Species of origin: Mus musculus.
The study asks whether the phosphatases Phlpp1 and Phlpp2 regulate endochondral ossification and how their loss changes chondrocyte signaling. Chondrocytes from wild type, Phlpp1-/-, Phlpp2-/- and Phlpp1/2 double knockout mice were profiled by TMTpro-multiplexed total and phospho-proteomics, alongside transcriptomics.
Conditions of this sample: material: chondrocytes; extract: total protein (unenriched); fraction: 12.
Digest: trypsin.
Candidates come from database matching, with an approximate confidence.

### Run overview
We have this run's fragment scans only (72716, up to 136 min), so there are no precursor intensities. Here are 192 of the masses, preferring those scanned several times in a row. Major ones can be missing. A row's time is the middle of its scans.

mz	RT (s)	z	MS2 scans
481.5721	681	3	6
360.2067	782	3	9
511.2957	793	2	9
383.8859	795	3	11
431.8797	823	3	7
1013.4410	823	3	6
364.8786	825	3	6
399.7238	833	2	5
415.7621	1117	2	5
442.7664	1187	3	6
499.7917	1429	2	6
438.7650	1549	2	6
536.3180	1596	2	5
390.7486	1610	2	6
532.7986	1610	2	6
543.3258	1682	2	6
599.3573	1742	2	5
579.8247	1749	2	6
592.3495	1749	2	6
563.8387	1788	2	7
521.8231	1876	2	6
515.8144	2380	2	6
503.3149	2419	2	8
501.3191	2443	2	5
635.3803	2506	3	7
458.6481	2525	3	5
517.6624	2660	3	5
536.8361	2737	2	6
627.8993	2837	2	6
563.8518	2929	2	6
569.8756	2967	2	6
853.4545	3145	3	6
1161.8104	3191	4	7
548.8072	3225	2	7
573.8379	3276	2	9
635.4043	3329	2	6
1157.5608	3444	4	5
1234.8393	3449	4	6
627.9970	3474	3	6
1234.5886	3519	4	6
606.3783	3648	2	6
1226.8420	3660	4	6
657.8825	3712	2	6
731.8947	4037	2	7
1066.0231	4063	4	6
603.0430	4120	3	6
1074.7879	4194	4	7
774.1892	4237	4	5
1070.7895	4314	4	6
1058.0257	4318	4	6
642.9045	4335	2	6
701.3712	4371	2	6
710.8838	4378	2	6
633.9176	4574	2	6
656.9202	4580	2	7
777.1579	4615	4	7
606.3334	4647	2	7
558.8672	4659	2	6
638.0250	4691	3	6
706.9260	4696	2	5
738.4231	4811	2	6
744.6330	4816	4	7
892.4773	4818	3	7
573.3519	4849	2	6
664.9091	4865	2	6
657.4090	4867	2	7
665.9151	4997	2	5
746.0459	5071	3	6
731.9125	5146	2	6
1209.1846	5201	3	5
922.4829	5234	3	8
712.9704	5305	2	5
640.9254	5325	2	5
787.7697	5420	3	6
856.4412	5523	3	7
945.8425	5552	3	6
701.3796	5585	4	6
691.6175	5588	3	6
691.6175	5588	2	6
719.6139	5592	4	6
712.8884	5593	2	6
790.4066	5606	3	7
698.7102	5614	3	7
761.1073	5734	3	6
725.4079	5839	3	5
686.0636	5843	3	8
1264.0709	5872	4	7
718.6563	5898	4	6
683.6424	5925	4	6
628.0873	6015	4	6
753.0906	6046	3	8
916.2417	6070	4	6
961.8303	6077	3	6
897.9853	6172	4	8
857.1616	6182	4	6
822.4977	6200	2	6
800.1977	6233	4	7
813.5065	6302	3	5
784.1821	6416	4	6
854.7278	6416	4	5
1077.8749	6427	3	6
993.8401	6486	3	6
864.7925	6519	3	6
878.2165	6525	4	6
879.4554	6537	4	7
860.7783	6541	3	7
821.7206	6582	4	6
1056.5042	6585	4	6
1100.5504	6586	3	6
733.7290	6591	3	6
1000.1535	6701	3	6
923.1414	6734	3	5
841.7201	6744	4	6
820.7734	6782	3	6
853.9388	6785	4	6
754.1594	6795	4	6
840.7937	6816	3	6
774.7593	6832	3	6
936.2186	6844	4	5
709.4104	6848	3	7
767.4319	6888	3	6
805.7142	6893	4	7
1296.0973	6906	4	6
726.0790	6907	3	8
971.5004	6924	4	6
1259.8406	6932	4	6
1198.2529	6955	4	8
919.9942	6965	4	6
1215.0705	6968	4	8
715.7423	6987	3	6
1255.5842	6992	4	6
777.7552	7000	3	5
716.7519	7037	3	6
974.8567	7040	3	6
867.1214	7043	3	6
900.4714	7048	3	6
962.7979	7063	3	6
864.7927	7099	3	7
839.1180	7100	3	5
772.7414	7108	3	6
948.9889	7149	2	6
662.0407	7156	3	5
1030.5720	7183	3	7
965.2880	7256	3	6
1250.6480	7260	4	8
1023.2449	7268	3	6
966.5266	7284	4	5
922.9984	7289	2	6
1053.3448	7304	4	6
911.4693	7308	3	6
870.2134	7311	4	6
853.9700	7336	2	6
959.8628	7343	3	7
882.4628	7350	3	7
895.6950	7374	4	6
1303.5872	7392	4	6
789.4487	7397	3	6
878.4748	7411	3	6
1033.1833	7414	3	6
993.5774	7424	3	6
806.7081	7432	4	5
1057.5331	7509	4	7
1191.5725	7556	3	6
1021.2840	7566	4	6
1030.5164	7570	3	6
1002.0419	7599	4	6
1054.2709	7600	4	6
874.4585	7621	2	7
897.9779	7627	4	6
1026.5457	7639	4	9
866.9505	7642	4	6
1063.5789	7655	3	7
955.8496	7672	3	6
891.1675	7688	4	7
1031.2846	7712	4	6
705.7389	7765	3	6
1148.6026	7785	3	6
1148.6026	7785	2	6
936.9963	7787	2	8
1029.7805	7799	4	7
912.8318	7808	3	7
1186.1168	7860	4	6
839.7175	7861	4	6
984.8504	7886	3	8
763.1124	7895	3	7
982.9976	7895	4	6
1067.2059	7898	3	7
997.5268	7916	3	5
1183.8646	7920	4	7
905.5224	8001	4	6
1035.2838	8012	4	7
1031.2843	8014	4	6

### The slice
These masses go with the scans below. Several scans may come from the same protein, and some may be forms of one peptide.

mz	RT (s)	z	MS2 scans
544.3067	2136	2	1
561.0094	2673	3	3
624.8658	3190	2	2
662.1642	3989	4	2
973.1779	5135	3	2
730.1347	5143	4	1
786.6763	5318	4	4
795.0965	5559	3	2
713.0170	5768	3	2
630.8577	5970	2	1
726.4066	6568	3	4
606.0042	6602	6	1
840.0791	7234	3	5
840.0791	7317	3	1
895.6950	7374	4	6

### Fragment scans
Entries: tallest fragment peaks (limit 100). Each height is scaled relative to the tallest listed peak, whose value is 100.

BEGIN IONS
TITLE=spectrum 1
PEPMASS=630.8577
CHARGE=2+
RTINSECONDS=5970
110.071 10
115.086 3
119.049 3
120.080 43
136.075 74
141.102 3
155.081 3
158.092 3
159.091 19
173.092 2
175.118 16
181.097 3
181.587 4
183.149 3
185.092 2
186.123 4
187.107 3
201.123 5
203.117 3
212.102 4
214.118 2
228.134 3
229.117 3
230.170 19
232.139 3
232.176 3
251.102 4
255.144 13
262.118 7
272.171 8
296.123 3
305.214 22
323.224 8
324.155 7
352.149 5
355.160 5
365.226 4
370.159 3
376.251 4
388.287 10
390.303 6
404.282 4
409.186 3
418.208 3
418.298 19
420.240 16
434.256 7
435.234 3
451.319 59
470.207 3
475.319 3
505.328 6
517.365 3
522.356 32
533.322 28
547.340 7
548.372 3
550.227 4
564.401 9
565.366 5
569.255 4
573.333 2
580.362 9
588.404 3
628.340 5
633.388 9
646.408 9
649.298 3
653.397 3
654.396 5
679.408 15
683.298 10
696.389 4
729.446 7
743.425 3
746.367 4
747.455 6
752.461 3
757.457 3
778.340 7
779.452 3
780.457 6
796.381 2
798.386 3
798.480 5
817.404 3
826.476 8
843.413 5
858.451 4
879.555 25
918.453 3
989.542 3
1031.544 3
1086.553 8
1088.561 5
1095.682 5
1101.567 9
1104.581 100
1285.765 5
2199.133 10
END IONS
Marked peaks:
ion	m/z
imm F	120.080
imm Y	136.075
y1-NH3	158.092
y1	175.118
y2-NH3	255.144
y2	272.171
whole tag	305.214
a1	390.303
int FNF	409.186
y3-NH3	418.208
b1	418.298
y3	435.234
b2	565.366
b3	679.408
a4	798.480
b4	826.476
y6	843.413
b5	989.542
Suggested sequence: (tmtpro)-IFNFYPR
Match confidence: probable, 85%
Not ruled out: another sequence or form (unlikely, 15%)
Protein: Dihydropyrimidinase-related protein 4 (Dpysl4, O35098)

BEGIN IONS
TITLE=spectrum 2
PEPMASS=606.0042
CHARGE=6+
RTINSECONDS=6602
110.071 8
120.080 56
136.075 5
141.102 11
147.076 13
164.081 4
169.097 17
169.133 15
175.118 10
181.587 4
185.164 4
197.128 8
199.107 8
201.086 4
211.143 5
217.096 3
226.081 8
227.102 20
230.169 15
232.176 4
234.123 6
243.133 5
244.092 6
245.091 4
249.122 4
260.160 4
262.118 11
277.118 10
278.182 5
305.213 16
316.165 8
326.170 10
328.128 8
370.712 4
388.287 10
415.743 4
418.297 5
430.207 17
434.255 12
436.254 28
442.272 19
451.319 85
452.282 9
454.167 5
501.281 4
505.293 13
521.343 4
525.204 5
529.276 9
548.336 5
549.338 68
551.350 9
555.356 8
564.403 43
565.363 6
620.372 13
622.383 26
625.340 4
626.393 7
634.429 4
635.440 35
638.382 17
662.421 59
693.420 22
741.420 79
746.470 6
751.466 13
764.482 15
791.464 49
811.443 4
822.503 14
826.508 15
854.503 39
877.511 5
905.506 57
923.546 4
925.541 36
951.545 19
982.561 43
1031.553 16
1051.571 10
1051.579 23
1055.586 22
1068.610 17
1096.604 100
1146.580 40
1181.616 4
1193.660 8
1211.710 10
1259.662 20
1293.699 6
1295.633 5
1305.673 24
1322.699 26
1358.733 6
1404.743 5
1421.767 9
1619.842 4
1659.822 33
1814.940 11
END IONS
Marked peaks:
ion	m/z
imm H	110.071
imm F	120.080
int PA-CO	141.102
int PA	169.097
int PV-CO	169.133
int PV	197.128
int PE-CO	199.107
int LP	211.143
int PE	227.102
int FN-CO	234.123
int FN	262.118
b2++	278.182
whole tag	305.213
int PAF	316.165
int PEV	326.170
y5++	415.743
int PAFN	430.207
b1	442.272
y1	451.319
int PAFNV	529.276
y2-NH3	548.336
b2	555.356
y2	565.363
y3	622.383
b3	626.393
y4	693.420
b4	741.420
a5	826.508
b5	854.503
b6	925.541
b7	982.561
y8	1031.553
a8	1068.610
b8	1096.604
y9	1146.580
b9	1193.660
y10	1259.662
b10-NH3	1305.673
b10	1322.699
y11	1358.733
b11-NH3	1404.743
b11	1421.767
y13	1619.842
Suggested sequence: (tmtpro)-HIADLAGNPEVILPVPAFNVIN(deam)GGSHAGNK(tmtpro)
Match confidence: confident, 99%
Protein: Alpha-enolase (Eno1, P17182)

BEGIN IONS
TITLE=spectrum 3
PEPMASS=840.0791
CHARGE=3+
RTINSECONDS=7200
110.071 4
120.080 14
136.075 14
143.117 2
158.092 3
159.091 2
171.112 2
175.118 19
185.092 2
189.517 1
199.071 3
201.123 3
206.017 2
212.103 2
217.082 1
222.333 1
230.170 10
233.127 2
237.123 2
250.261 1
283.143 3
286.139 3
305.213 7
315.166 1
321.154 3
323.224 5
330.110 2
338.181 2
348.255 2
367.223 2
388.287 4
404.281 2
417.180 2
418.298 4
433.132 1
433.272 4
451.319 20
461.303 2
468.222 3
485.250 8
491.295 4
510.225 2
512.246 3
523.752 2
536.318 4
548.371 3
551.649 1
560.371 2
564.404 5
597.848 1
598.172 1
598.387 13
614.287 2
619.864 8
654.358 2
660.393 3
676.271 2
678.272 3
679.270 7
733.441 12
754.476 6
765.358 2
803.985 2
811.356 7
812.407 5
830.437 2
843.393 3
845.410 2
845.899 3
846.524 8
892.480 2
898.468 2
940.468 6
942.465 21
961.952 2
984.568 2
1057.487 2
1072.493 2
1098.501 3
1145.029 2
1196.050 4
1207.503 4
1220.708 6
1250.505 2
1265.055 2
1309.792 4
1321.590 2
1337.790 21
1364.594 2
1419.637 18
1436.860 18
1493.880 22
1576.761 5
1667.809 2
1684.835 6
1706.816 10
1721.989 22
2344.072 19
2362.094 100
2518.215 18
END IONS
Marked peaks:
ion	m/z
imm F	120.080
imm Y	136.075
y1-NH3	158.092
y1	175.118
whole tag	305.213
y2-NH3	321.154
y2	338.181
a1	348.255
b2	433.272
y3-NH3	468.222
y3	485.250
y4	614.287
b5	812.407
y7	843.393
b6	940.468
y8	942.465
y17++	961.952
y11-NH3	1250.505
b12	1576.761
y15	1706.816
parent	2518.215
Suggested sequence: (tmtpro)-AGYTDQVVIGMDVAASEFYR and a sodium ion in place of a proton (+21.982 Da), position not fixed by the fragments
Match confidence: probable, 90%
Protein: Alpha-enolase (Eno1, P17182)

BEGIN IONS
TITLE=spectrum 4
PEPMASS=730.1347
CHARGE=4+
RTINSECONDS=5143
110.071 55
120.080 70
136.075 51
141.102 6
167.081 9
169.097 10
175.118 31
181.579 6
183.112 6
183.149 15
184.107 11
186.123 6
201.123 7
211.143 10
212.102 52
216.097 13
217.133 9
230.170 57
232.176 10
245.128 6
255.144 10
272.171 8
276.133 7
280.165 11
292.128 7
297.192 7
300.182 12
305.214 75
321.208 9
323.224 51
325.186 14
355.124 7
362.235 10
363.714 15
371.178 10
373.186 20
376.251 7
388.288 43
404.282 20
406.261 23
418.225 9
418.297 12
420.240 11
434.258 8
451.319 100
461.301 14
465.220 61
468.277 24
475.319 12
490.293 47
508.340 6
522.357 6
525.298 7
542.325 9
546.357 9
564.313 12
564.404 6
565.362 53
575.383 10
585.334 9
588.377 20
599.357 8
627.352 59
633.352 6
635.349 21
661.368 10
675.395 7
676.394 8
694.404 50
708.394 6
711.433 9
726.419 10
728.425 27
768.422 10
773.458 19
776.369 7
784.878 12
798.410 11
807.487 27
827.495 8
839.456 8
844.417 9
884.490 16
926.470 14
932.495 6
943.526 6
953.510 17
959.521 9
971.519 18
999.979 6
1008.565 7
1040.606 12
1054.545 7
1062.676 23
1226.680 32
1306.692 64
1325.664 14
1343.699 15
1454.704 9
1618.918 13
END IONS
Marked peaks:
ion	m/z
imm F	120.080
imm Y	136.075
int GFA	276.133
whole tag	305.214
int PNI	325.186
int GFAP	373.186
y1	451.319
y2	565.362
y9++	675.395
y3-H2O	676.394
y3	694.404
b4	768.422
b13-NH3++	776.369
b13++	784.878
y4	807.487
b5	839.456
y15++	932.495
b7	1054.545
b10	1325.664
b11	1454.704
Suggested sequence: YGK(tmtpro)DATNVGDEGGFAPNILENK(tmtpro)
Match confidence: probable, 90%
Protein: Alpha-enolase (Eno1, P17182)

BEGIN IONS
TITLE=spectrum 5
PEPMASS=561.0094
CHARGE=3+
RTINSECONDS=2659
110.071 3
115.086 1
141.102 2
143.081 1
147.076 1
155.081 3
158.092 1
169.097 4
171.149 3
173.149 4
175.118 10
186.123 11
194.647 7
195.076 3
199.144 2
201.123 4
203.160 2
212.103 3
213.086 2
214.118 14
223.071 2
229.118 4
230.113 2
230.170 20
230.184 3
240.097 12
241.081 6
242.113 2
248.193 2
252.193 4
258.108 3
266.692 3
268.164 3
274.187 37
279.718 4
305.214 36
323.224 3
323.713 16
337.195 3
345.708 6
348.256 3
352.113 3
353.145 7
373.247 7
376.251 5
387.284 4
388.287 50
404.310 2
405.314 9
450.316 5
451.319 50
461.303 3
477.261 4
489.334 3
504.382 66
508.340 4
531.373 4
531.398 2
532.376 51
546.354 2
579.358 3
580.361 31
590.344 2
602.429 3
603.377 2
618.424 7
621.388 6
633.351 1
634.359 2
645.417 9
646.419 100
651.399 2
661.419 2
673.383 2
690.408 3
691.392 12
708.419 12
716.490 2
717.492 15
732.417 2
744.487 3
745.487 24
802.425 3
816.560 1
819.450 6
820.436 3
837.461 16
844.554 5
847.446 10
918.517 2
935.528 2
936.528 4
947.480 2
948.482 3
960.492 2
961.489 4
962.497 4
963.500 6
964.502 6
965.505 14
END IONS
Marked peaks:
ion	m/z
int VV-CO	171.149
int VN-CO	186.123
int VV	199.144
int VE-CO	201.123
int VN	214.118
int VE	229.118
int EQ-CO	230.113
int EQ-H2O	240.097
int EQ	258.108
b2++	266.692
whole tag	305.214
b3++	323.713
y3-H2O++	345.708
b4++	373.247
a1	405.314
y1	451.319
a2	504.382
b2	532.376
y2	580.361
a3	618.424
b3	646.419
y3-H2O	690.408
y3-NH3	691.392
y3	708.419
a4	717.492
b4	745.487
a5	816.560
y4-H2O	819.450
y4-NH3	820.436
y4	837.461
b5	844.554
y5-H2O	918.517
y5	936.528
Suggested sequence: K(tmtpro)VNVVEQEK(tmtpro)
Match confidence: probable, 95%
Protein: Alpha-enolase (Eno1, P17182)

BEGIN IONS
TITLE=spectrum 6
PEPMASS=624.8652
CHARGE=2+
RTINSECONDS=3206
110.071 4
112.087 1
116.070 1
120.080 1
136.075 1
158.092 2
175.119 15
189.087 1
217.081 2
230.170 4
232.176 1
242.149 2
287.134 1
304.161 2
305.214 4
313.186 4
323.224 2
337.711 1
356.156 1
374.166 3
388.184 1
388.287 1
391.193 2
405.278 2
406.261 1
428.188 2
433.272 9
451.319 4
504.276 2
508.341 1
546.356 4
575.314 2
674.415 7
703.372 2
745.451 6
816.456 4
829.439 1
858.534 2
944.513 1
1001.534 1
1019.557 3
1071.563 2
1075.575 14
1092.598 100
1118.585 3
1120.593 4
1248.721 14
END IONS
Marked peaks:
ion	m/z
imm R-NH3	112.087
y1-NH3	158.092
y1	175.119
y2-NH3	287.134
y2	304.161
whole tag	305.214
int LQA	313.186
y3-NH3	374.166
y3	391.193
a1	405.278
b1	433.272
y4	504.276
b2	546.356
y5	575.314
b3	674.415
y6	703.372
b4	745.451
y7	816.456
b5	858.534
parent	1248.721
Suggested sequence: (tmtpro)-QLQAISER
Match confidence: confident, 99%
Protein: WASH complex subunit 1 (Washc1, Q8VDD8)

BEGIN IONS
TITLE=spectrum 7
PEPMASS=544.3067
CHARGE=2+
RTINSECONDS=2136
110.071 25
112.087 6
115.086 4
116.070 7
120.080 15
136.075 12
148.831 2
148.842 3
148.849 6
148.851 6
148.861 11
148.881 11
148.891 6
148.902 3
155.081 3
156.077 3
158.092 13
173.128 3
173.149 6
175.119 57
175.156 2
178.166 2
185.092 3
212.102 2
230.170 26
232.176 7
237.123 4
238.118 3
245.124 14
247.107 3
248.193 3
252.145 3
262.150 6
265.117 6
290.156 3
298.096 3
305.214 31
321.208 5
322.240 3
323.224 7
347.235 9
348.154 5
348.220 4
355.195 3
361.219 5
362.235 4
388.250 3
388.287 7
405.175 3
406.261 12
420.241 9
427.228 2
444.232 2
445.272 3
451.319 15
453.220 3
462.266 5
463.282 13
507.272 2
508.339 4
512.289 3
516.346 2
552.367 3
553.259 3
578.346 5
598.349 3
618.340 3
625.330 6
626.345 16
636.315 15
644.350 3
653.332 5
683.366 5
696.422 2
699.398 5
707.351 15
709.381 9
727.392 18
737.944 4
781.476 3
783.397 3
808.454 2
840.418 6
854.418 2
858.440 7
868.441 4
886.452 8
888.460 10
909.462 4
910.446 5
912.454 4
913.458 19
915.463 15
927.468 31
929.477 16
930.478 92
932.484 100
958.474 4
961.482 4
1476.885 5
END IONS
Marked peaks:
ion	m/z
imm R-NH3	112.087
imm Y	136.075
y1-NH3	158.092
y1	175.119
y2-NH3	245.124
y2	262.150
whole tag	305.214
y3	361.219
b1	362.235
b2-H2O	445.272
y4	462.266
b2	463.282
a3	598.349
y5	625.330
b3	626.345
a4	699.398
b4-H2O	709.381
b4	727.392
b5-H2O	808.454
Suggested sequence: (tmtpro)-GTYTVSR
Match confidence: confident, 98%
Protein: WD repeat-containing protein 7 (Wdr7, Q920I9)

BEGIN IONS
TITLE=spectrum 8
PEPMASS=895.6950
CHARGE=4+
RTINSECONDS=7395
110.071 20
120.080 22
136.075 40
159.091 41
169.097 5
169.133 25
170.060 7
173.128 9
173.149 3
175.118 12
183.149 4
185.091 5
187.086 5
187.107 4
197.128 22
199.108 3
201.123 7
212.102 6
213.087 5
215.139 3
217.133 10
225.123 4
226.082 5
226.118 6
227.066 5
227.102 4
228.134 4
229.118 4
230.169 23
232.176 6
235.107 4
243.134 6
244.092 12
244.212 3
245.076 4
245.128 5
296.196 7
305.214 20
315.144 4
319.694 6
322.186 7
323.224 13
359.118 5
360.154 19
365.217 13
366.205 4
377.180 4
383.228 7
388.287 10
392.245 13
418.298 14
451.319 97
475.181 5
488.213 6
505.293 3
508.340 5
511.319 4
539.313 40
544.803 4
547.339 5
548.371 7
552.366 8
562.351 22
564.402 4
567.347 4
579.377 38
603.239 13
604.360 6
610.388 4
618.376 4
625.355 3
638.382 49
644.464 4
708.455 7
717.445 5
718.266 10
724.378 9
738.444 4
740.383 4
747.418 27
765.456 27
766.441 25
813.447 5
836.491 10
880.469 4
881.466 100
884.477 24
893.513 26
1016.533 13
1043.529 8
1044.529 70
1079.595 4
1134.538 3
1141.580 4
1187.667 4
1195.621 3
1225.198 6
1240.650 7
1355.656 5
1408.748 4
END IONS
Marked peaks:
ion	m/z
imm F	120.080
imm Y	136.075
imm W	159.091
int VS-H2O	169.097
int PV-CO	169.133
int SI-CO	173.128
int DP-CO	185.091
int VS	187.107
int PV	197.128
int SI	201.123
int DP	213.087
int IE-CO	215.139
int PF-CO	217.133
int IE-H2O	225.123
int ED-H2O	227.066
int VQ	228.134
int IE	243.134
int QN(deam)	244.092
int ED	245.076
int PF	245.128
int PVV	296.196
whole tag	305.214
int WQ	315.144
int DQD	359.118
int DPF	360.154
y3++	383.228
b1	392.245
y1	451.319
int DPFD	475.181
int PFDQ	488.213
a2	511.319
b2	539.313
y2-NH3	562.351
y2	579.377
int PFDQD	603.239
a3	610.388
int PVVSIE	625.355
b3	638.382
int PFDQDD	718.266
a4	738.444
y3	765.456
b4	766.441
y4	836.491
b5	881.466
y5	893.513
a6	1016.533
b6	1044.529
y6	1079.595
b7	1141.580
b8	1240.650
b10-H2O	1408.748
Suggested sequence: (tmtpro)-SFVQN(deam)YPVVSIEDPFDQDDWGAWQK(tmtpro)
Match confidence: confident, 99%
Protein: Alpha-enolase (Eno1, P17182)

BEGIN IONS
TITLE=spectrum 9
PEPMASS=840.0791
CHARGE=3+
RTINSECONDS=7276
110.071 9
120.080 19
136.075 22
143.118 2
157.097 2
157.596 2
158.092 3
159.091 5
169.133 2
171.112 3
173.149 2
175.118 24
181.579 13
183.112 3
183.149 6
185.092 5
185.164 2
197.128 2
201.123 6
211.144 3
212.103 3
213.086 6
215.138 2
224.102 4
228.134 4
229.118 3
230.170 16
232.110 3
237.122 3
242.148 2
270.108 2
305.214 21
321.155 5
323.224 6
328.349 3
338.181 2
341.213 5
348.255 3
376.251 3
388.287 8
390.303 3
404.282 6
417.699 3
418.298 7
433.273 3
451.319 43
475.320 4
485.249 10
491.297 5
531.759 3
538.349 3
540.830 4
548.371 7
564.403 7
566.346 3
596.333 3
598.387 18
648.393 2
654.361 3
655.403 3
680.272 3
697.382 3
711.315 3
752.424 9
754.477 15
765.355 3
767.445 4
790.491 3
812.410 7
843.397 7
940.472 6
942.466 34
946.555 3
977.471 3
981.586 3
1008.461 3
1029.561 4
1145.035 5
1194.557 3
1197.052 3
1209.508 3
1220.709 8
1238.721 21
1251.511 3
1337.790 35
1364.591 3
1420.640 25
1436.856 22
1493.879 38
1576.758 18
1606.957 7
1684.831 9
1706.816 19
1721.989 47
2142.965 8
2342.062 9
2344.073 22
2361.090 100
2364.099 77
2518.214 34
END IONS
The same precursor as scan 3. Recurring here: that scan's b6, b12, y1, y2, y3, y7, y8 and y15.
Marked peaks:
ion	m/z
imm F	120.080
imm Y	136.075
y1-NH3	158.092
y1	175.118
int VAA	242.148
whole tag	305.214
y2-NH3	321.155
y2	338.181
a1	348.255
b1	376.251
b2	433.273
y3	485.249
b3	596.333
b4	697.382
b5	812.410
y7	843.397
b6	940.472
y8	942.466
b12	1576.758
y15	1706.816
y19	2142.965
parent	2518.214
Suggested sequence: (tmtpro)-AGYTDQVVIGMDVAASEFYR, carrying a sodium ion in place of a proton (+21.982 Da) at an undetermined site
Match confidence: probable, 90%
Protein: Alpha-enolase (Eno1, P17182)

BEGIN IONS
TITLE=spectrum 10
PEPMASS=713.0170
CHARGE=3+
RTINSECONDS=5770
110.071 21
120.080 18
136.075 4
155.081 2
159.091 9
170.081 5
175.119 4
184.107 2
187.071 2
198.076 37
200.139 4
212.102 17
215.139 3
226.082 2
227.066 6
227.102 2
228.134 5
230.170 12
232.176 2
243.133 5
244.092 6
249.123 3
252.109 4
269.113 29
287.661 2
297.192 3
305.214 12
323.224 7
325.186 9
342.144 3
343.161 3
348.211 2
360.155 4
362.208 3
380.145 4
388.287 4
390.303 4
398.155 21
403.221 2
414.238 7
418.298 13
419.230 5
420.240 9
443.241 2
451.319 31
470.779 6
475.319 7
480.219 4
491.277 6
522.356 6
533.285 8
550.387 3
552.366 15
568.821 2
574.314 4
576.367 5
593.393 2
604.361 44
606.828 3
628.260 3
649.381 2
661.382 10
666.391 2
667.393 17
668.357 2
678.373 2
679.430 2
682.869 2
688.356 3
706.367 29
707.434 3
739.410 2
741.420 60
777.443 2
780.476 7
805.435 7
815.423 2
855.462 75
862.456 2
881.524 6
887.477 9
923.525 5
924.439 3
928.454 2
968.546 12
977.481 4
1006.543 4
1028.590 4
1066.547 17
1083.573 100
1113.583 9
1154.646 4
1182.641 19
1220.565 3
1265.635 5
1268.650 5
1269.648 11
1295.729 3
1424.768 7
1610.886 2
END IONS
Marked peaks:
ion	m/z
imm F	120.080
y2-H2O	244.092
whole tag	305.214
b1	420.240
b2	491.277
b3-H2O	574.314
a4	678.373
b4-H2O	688.356
b4	706.367
a5	777.443
b5	805.435
b6	862.456
b7	977.481
b10	1220.565
Suggested sequence: (tmtpro)-DATNVGDEGGFAPNILEN
Match confidence: likely, 75%
Not ruled out: another sequence or form (unlikely, 25%)
Protein: Alpha-enolase (Eno1, P17182) (or a close relative), if the peptide is right

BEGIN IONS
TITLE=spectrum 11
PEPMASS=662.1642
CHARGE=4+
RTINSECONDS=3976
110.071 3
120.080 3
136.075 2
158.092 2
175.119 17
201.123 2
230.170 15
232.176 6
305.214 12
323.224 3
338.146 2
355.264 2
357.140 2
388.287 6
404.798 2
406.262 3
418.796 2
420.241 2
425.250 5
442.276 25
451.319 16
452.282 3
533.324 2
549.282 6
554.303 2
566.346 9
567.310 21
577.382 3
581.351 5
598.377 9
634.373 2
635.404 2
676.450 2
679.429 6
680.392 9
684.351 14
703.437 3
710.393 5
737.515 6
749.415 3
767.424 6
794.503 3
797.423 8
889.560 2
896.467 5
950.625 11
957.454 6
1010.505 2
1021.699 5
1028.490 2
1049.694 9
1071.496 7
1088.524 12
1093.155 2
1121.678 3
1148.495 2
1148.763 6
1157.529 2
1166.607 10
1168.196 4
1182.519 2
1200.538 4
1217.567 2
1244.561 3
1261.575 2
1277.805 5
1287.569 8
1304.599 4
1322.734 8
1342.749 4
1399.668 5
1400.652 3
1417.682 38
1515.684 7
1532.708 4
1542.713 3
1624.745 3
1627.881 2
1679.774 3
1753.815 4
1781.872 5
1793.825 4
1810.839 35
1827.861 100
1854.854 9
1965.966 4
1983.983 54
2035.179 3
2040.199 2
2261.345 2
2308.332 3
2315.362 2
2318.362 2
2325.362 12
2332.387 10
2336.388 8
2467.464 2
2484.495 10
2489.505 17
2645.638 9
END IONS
Marked peaks:
ion	m/z
whole tag	305.214
b2++	418.796
y1	451.319
y2	566.346
y3	679.429
b7++	703.437
b1	737.515
b3	950.625
a4	1021.699
b4	1049.694
b5	1148.763
b6	1277.805
parent	2645.638
Suggested sequence: (tmtpro)-K(tmtpro)VNVVEQEK(tmtpro)IDK(tmtpro)
Match confidence: probable, 90%
Protein: Alpha-enolase (Eno1, P17182)
Probably mixed in: (tmtpro)-FDLSENC(cam)SERPGLR, 3+, precursor 662.00. Ions: y1 175.119, y4 442.276, b2 567.310, y5 598.377, b3 680.392, b4 767.424, b5 896.467, b6 1010.505, y9 1088.524, y10 1217.567, y11 1304.599, y12 1417.682, y13 1532.708, b10 1542.713

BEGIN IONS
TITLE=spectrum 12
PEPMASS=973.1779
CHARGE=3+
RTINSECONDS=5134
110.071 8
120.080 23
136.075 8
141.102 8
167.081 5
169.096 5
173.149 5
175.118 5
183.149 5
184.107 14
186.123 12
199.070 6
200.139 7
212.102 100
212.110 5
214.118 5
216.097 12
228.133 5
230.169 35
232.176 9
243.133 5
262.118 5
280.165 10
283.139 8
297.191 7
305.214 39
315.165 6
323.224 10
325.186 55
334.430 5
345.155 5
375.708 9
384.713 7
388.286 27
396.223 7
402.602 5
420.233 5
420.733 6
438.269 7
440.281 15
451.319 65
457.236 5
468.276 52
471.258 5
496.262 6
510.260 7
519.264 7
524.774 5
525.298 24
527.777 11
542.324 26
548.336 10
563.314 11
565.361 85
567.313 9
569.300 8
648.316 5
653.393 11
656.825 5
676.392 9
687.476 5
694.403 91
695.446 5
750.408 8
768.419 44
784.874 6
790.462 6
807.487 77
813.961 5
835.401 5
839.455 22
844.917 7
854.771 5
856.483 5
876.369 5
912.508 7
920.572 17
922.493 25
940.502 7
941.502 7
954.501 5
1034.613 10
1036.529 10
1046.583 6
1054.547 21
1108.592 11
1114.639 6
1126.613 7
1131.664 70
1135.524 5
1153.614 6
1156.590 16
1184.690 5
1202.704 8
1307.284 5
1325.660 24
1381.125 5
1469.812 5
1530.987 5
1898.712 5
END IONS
Same neutral mass as scan 4, at another charge and at about the same time. Shared peaks include scan 4's b5, b7, b10, b13++, y1, y2, y3 and y4.
Marked peaks:
ion	m/z
imm F	120.080
imm Y	136.075
int AP-CO	141.102
int AP	169.096
int PN-CO	184.107
int NV-CO	186.123
int NI-CO	200.139
int PN	212.102
int NV	214.118
int TN	216.097
int NI	228.133
int LE	243.133
int GGF	262.118
int APN	283.139
whole tag	305.214
int TNV	315.165
int PNI	325.186
b4-H2O++	375.708
b4++	384.713
int APNI	396.223
b5++	420.233
int PNIL	438.269
y1	451.319
b7-NH3++	519.264
b7++	527.777
y2-NH3	548.336
y2	565.361
int PNILE	567.313
b3	653.393
y3-H2O	676.392
y3	694.403
b4-H2O	750.408
b4	768.419
b13++	784.874
y4-NH3	790.462
y4	807.487
b5	839.455
a6	912.508
y5	920.572
b6-H2O	922.493
b6	940.502
b6 iso1	941.502
y6	1034.613
b7-H2O	1036.529
b7	1054.547
y7-NH3	1114.639
y7	1131.664
b8	1153.614
y8-H2O	1184.690
y8	1202.704
b10	1325.660
Suggested sequence: YGK(tmtpro)DATNVGDEGGFAPNILENK(tmtpro)
Match confidence: confident, 99%
Protein: Alpha-enolase (Eno1, P17182)

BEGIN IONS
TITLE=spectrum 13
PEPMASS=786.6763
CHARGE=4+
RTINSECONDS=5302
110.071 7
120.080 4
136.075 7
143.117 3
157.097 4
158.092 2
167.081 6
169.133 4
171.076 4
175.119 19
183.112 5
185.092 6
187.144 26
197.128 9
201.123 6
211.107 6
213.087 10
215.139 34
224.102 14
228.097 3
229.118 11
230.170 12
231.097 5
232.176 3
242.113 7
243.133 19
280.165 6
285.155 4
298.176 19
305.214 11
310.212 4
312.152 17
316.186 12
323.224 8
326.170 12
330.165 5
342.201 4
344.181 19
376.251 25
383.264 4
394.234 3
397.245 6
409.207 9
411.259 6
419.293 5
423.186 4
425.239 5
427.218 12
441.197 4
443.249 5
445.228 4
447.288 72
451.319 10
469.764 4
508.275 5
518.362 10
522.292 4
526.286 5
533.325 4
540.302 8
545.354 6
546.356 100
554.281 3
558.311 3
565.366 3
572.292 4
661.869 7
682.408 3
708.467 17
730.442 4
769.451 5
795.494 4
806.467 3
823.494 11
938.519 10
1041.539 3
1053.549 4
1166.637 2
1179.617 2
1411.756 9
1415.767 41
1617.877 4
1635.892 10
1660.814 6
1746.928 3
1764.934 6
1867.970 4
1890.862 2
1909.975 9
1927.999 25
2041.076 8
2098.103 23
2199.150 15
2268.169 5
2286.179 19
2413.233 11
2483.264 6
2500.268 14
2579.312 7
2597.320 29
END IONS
Marked peaks:
ion	m/z
imm Y	136.075
int PS-CO	157.097
y1-NH3	158.092
int PS-H2O	167.081
int VP-CO	169.133
y1	175.119
int PS	185.092
int VP	197.128
int LE-CO	215.139
int PSG-H2O	224.102
int PSG	242.113
int LE	243.133
whole tag	305.214
b1	376.251
a2	419.293
b2	447.288
y5++	469.764
a3	518.362
y10+++	522.292
b3	546.356
y8++	661.869
y3	708.467
b5	730.442
b6-H2O	769.451
y4-NH3	806.467
y4	823.494
y5	938.519
y6	1053.549
y11-H2O	1617.877
y11	1635.892
y12-H2O	1746.928
y12	1764.934
y13-H2O	1909.975
y13	1927.999
y14	2041.076
y15	2098.103
y16	2199.150
y17-H2O	2268.169
y17	2286.179
y20-H2O	2483.264
Suggested sequence: (tmtpro)-AAVPSGASTGIYEALELRDN(deam)DK(tmtpro)TR
Match confidence: confident, 99%
Protein: Alpha-enolase (Eno1, P17182)

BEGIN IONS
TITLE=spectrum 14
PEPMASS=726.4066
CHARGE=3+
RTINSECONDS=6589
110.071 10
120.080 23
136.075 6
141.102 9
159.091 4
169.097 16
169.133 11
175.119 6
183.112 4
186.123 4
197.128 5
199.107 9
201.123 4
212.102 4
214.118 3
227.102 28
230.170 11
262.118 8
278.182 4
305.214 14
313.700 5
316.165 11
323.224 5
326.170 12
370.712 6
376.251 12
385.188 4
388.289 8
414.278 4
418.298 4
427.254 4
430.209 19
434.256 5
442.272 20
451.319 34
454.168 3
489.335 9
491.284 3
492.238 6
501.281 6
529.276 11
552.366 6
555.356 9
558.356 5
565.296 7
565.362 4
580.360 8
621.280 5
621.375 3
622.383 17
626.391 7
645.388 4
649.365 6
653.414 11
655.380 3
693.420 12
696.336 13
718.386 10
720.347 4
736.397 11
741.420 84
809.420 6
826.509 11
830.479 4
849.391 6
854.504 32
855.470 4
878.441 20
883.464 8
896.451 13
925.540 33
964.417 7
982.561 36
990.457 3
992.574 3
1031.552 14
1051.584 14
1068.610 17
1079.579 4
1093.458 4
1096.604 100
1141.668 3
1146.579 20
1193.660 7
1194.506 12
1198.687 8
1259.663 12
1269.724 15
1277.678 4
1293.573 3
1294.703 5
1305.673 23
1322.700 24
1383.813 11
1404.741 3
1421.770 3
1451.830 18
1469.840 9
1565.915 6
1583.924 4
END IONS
Relative to scan 2, the neutral mass is about 1453.78 Da lighter. Recurring here: that scan's b4, b5, b6, b7, b8, b9, b10 and b11.
Marked peaks:
ion	m/z
imm H	110.071
imm F	120.080
b2++	278.182
whole tag	305.214
b3++	313.700
y3-H2O	316.165
int PEV	326.170
a1	414.278
b1	442.272
b2	555.356
b3	626.391
b4	741.420
a5	826.509
b5	854.504
b6	925.540
b7	982.561
a8	1068.610
b8-NH3	1079.579
b8	1096.604
b9	1193.660
a10	1294.703
b10-NH3	1305.673
b10	1322.700
b11-NH3	1404.741
b11	1421.770
Suggested sequence: (tmtpro)-HIADLAGNPEVILPVPAF
Match confidence: probable, 90%
Protein: Alpha-enolase (Eno1, P17182)

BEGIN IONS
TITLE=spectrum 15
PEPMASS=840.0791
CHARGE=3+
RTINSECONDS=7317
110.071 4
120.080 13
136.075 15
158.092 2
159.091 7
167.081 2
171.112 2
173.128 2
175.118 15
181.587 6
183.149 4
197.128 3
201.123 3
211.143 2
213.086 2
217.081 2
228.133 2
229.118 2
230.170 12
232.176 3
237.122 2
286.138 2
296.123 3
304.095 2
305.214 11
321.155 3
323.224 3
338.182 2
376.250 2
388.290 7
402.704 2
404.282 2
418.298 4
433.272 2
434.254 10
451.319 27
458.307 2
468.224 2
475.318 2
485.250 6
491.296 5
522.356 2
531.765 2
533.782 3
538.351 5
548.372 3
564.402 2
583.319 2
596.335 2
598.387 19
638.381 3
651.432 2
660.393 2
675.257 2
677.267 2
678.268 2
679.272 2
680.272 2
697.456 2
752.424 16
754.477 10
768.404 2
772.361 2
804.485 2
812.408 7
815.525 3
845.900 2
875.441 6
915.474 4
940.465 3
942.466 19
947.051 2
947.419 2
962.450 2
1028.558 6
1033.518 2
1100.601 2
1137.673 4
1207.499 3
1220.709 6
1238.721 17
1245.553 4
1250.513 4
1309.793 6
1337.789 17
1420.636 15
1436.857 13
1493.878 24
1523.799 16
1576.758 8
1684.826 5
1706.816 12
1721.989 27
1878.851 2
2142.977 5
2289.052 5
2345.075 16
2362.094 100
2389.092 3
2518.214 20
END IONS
Same precursor as scan 3, but 2 min later. A modification may sit on another residue here, which would move the fragments between the two sites. Shared peaks include scan 3's b2, b12, y1, y2, y3 and y8.
Marked peaks:
ion	m/z
imm F	120.080
imm Y	136.075
y1-NH3	158.092
y1	175.118
whole tag	305.214
y2-NH3	321.155
y2	338.182
b1	376.250
b2	433.272
y3-NH3	468.224
y3	485.250
b3	596.335
y6	772.361
y8	942.466
b6	962.450
y11	1245.553
b12	1576.758
y15	1684.826
y19	2142.977
parent	2518.214
Suggested sequence: (tmtpro)-AGYTDQVVIGMDVAASEFYR and a sodium ion in place of a proton (+21.982 Da), position not fixed by the fragments
Match confidence: likely, 75%
Not ruled out: another sequence or form (unlikely, 25%)
Protein: Alpha-enolase (Eno1, P17182), if the peptide is right

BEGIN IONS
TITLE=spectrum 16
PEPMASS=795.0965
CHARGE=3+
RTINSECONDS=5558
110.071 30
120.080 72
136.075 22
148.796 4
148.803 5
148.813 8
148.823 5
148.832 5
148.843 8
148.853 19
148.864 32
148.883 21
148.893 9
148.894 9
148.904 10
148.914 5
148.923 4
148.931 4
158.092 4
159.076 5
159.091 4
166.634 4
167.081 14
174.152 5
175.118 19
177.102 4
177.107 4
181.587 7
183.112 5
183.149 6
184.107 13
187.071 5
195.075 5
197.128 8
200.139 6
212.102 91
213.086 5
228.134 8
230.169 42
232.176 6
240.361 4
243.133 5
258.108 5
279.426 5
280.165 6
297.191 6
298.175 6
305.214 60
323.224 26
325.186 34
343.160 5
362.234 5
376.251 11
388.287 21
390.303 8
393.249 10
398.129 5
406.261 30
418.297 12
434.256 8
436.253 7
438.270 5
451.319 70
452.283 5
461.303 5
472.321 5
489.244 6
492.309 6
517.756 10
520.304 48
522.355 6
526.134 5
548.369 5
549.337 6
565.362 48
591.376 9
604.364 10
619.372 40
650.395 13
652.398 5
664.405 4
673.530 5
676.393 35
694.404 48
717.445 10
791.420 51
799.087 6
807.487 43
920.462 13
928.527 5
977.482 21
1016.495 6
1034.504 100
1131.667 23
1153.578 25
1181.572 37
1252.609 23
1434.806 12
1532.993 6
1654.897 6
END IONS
Against scan 4, this peptide measures about 534.24 Da lighter. The peaks in common include that scan's y1, y2, y3 and y4. Moved by the same mass: scan 4's b7 to 520.304 (b2 here), b10 to 791.420 (b5 here), b11 to 920.462 (b6 here).
Marked peaks:
ion	m/z
imm F	120.080
int EG-CO	159.076
int PN-CO	184.107
int EG	187.071
int NI-CO	200.139
int PN	212.102
int NI	228.134
int LE	243.133
whole tag	305.214
int PNI	325.186
b1	406.261
int PNIL	438.270
y1	451.319
a2	492.309
b2	520.304
y2	565.362
a3	591.376
b3	619.372
b4	676.393
y3	694.404
b5	791.420
y4	807.487
b6	920.462
b7	977.482
b8-H2O	1016.495
b8	1034.504
y7	1131.667
a9	1153.578
b9	1181.572
b10	1252.609
Suggested sequence: (tmtpro)-TNVGDEGGFAPNILENK(tmtpro)
Match confidence: confident, 99%
Protein: Alpha-enolase (Eno1, P17182)

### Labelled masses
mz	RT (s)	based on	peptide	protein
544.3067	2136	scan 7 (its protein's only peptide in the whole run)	(tmtpro)-GTYTVSR	Wdr7 (rests on one peptide)
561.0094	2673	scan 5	K(tmtpro)VNVVEQEK(tmtpro)	Eno1
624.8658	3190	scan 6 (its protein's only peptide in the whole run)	(tmtpro)-QLQAISER	Washc1 (rests on one peptide)
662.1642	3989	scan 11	(tmtpro)-K(tmtpro)VNVVEQEK(tmtpro)IDK(tmtpro)	Eno1
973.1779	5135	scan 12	YGK(tmtpro)DATNVGDEGGFAPNILENK(tmtpro)	Eno1
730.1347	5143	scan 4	YGK(tmtpro)DATNVGDEGGFAPNILENK(tmtpro)	Eno1
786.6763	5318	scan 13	(tmtpro)-AAVPSGASTGIYEALELRDN(deam)DK(tmtpro)TR	Eno1
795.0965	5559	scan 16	(tmtpro)-TNVGDEGGFAPNILENK(tmtpro)	Eno1
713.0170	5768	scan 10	(tmtpro)-DATNVGDEGGFAPNILEN (uncertain)	Eno1 (or a close relative), if the peptide is right
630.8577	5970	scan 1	(tmtpro)-IFNFYPR	Dpysl4
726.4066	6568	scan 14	(tmtpro)-HIADLAGNPEVILPVPAF	Eno1
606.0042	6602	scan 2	(tmtpro)-HIADLAGNPEVILPVPAFNVIN(deam)GGSHAGNK(tmtpro)	Eno1
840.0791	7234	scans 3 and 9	(tmtpro)-AGYTDQVVIGMDVAASEFYR plus a sodium ion in place of a proton (+21.982 Da), site not determined	Eno1
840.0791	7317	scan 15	(tmtpro)-AGYTDQVVIGMDVAASEFYR, carrying a sodium ion in place of a proton (+21.982 Da) at an undetermined site (uncertain)	Eno1, if the peptide is right
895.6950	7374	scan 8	(tmtpro)-SFVQN(deam)YPVVSIEDPFDQDDWGAWQK(tmtpro)	Eno1

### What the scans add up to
- Scans 2, 3, 4, 5, 8, 9, 11, 12, 13, 14 and 16: 9 peptides of Alpha-enolase (Eno1, P17182). These scans cover residues 33-56, 81-92, 133-162, 200-221, 234-253 and 282-306 of its 434 residues. Scans 10 and 15 may belong here too.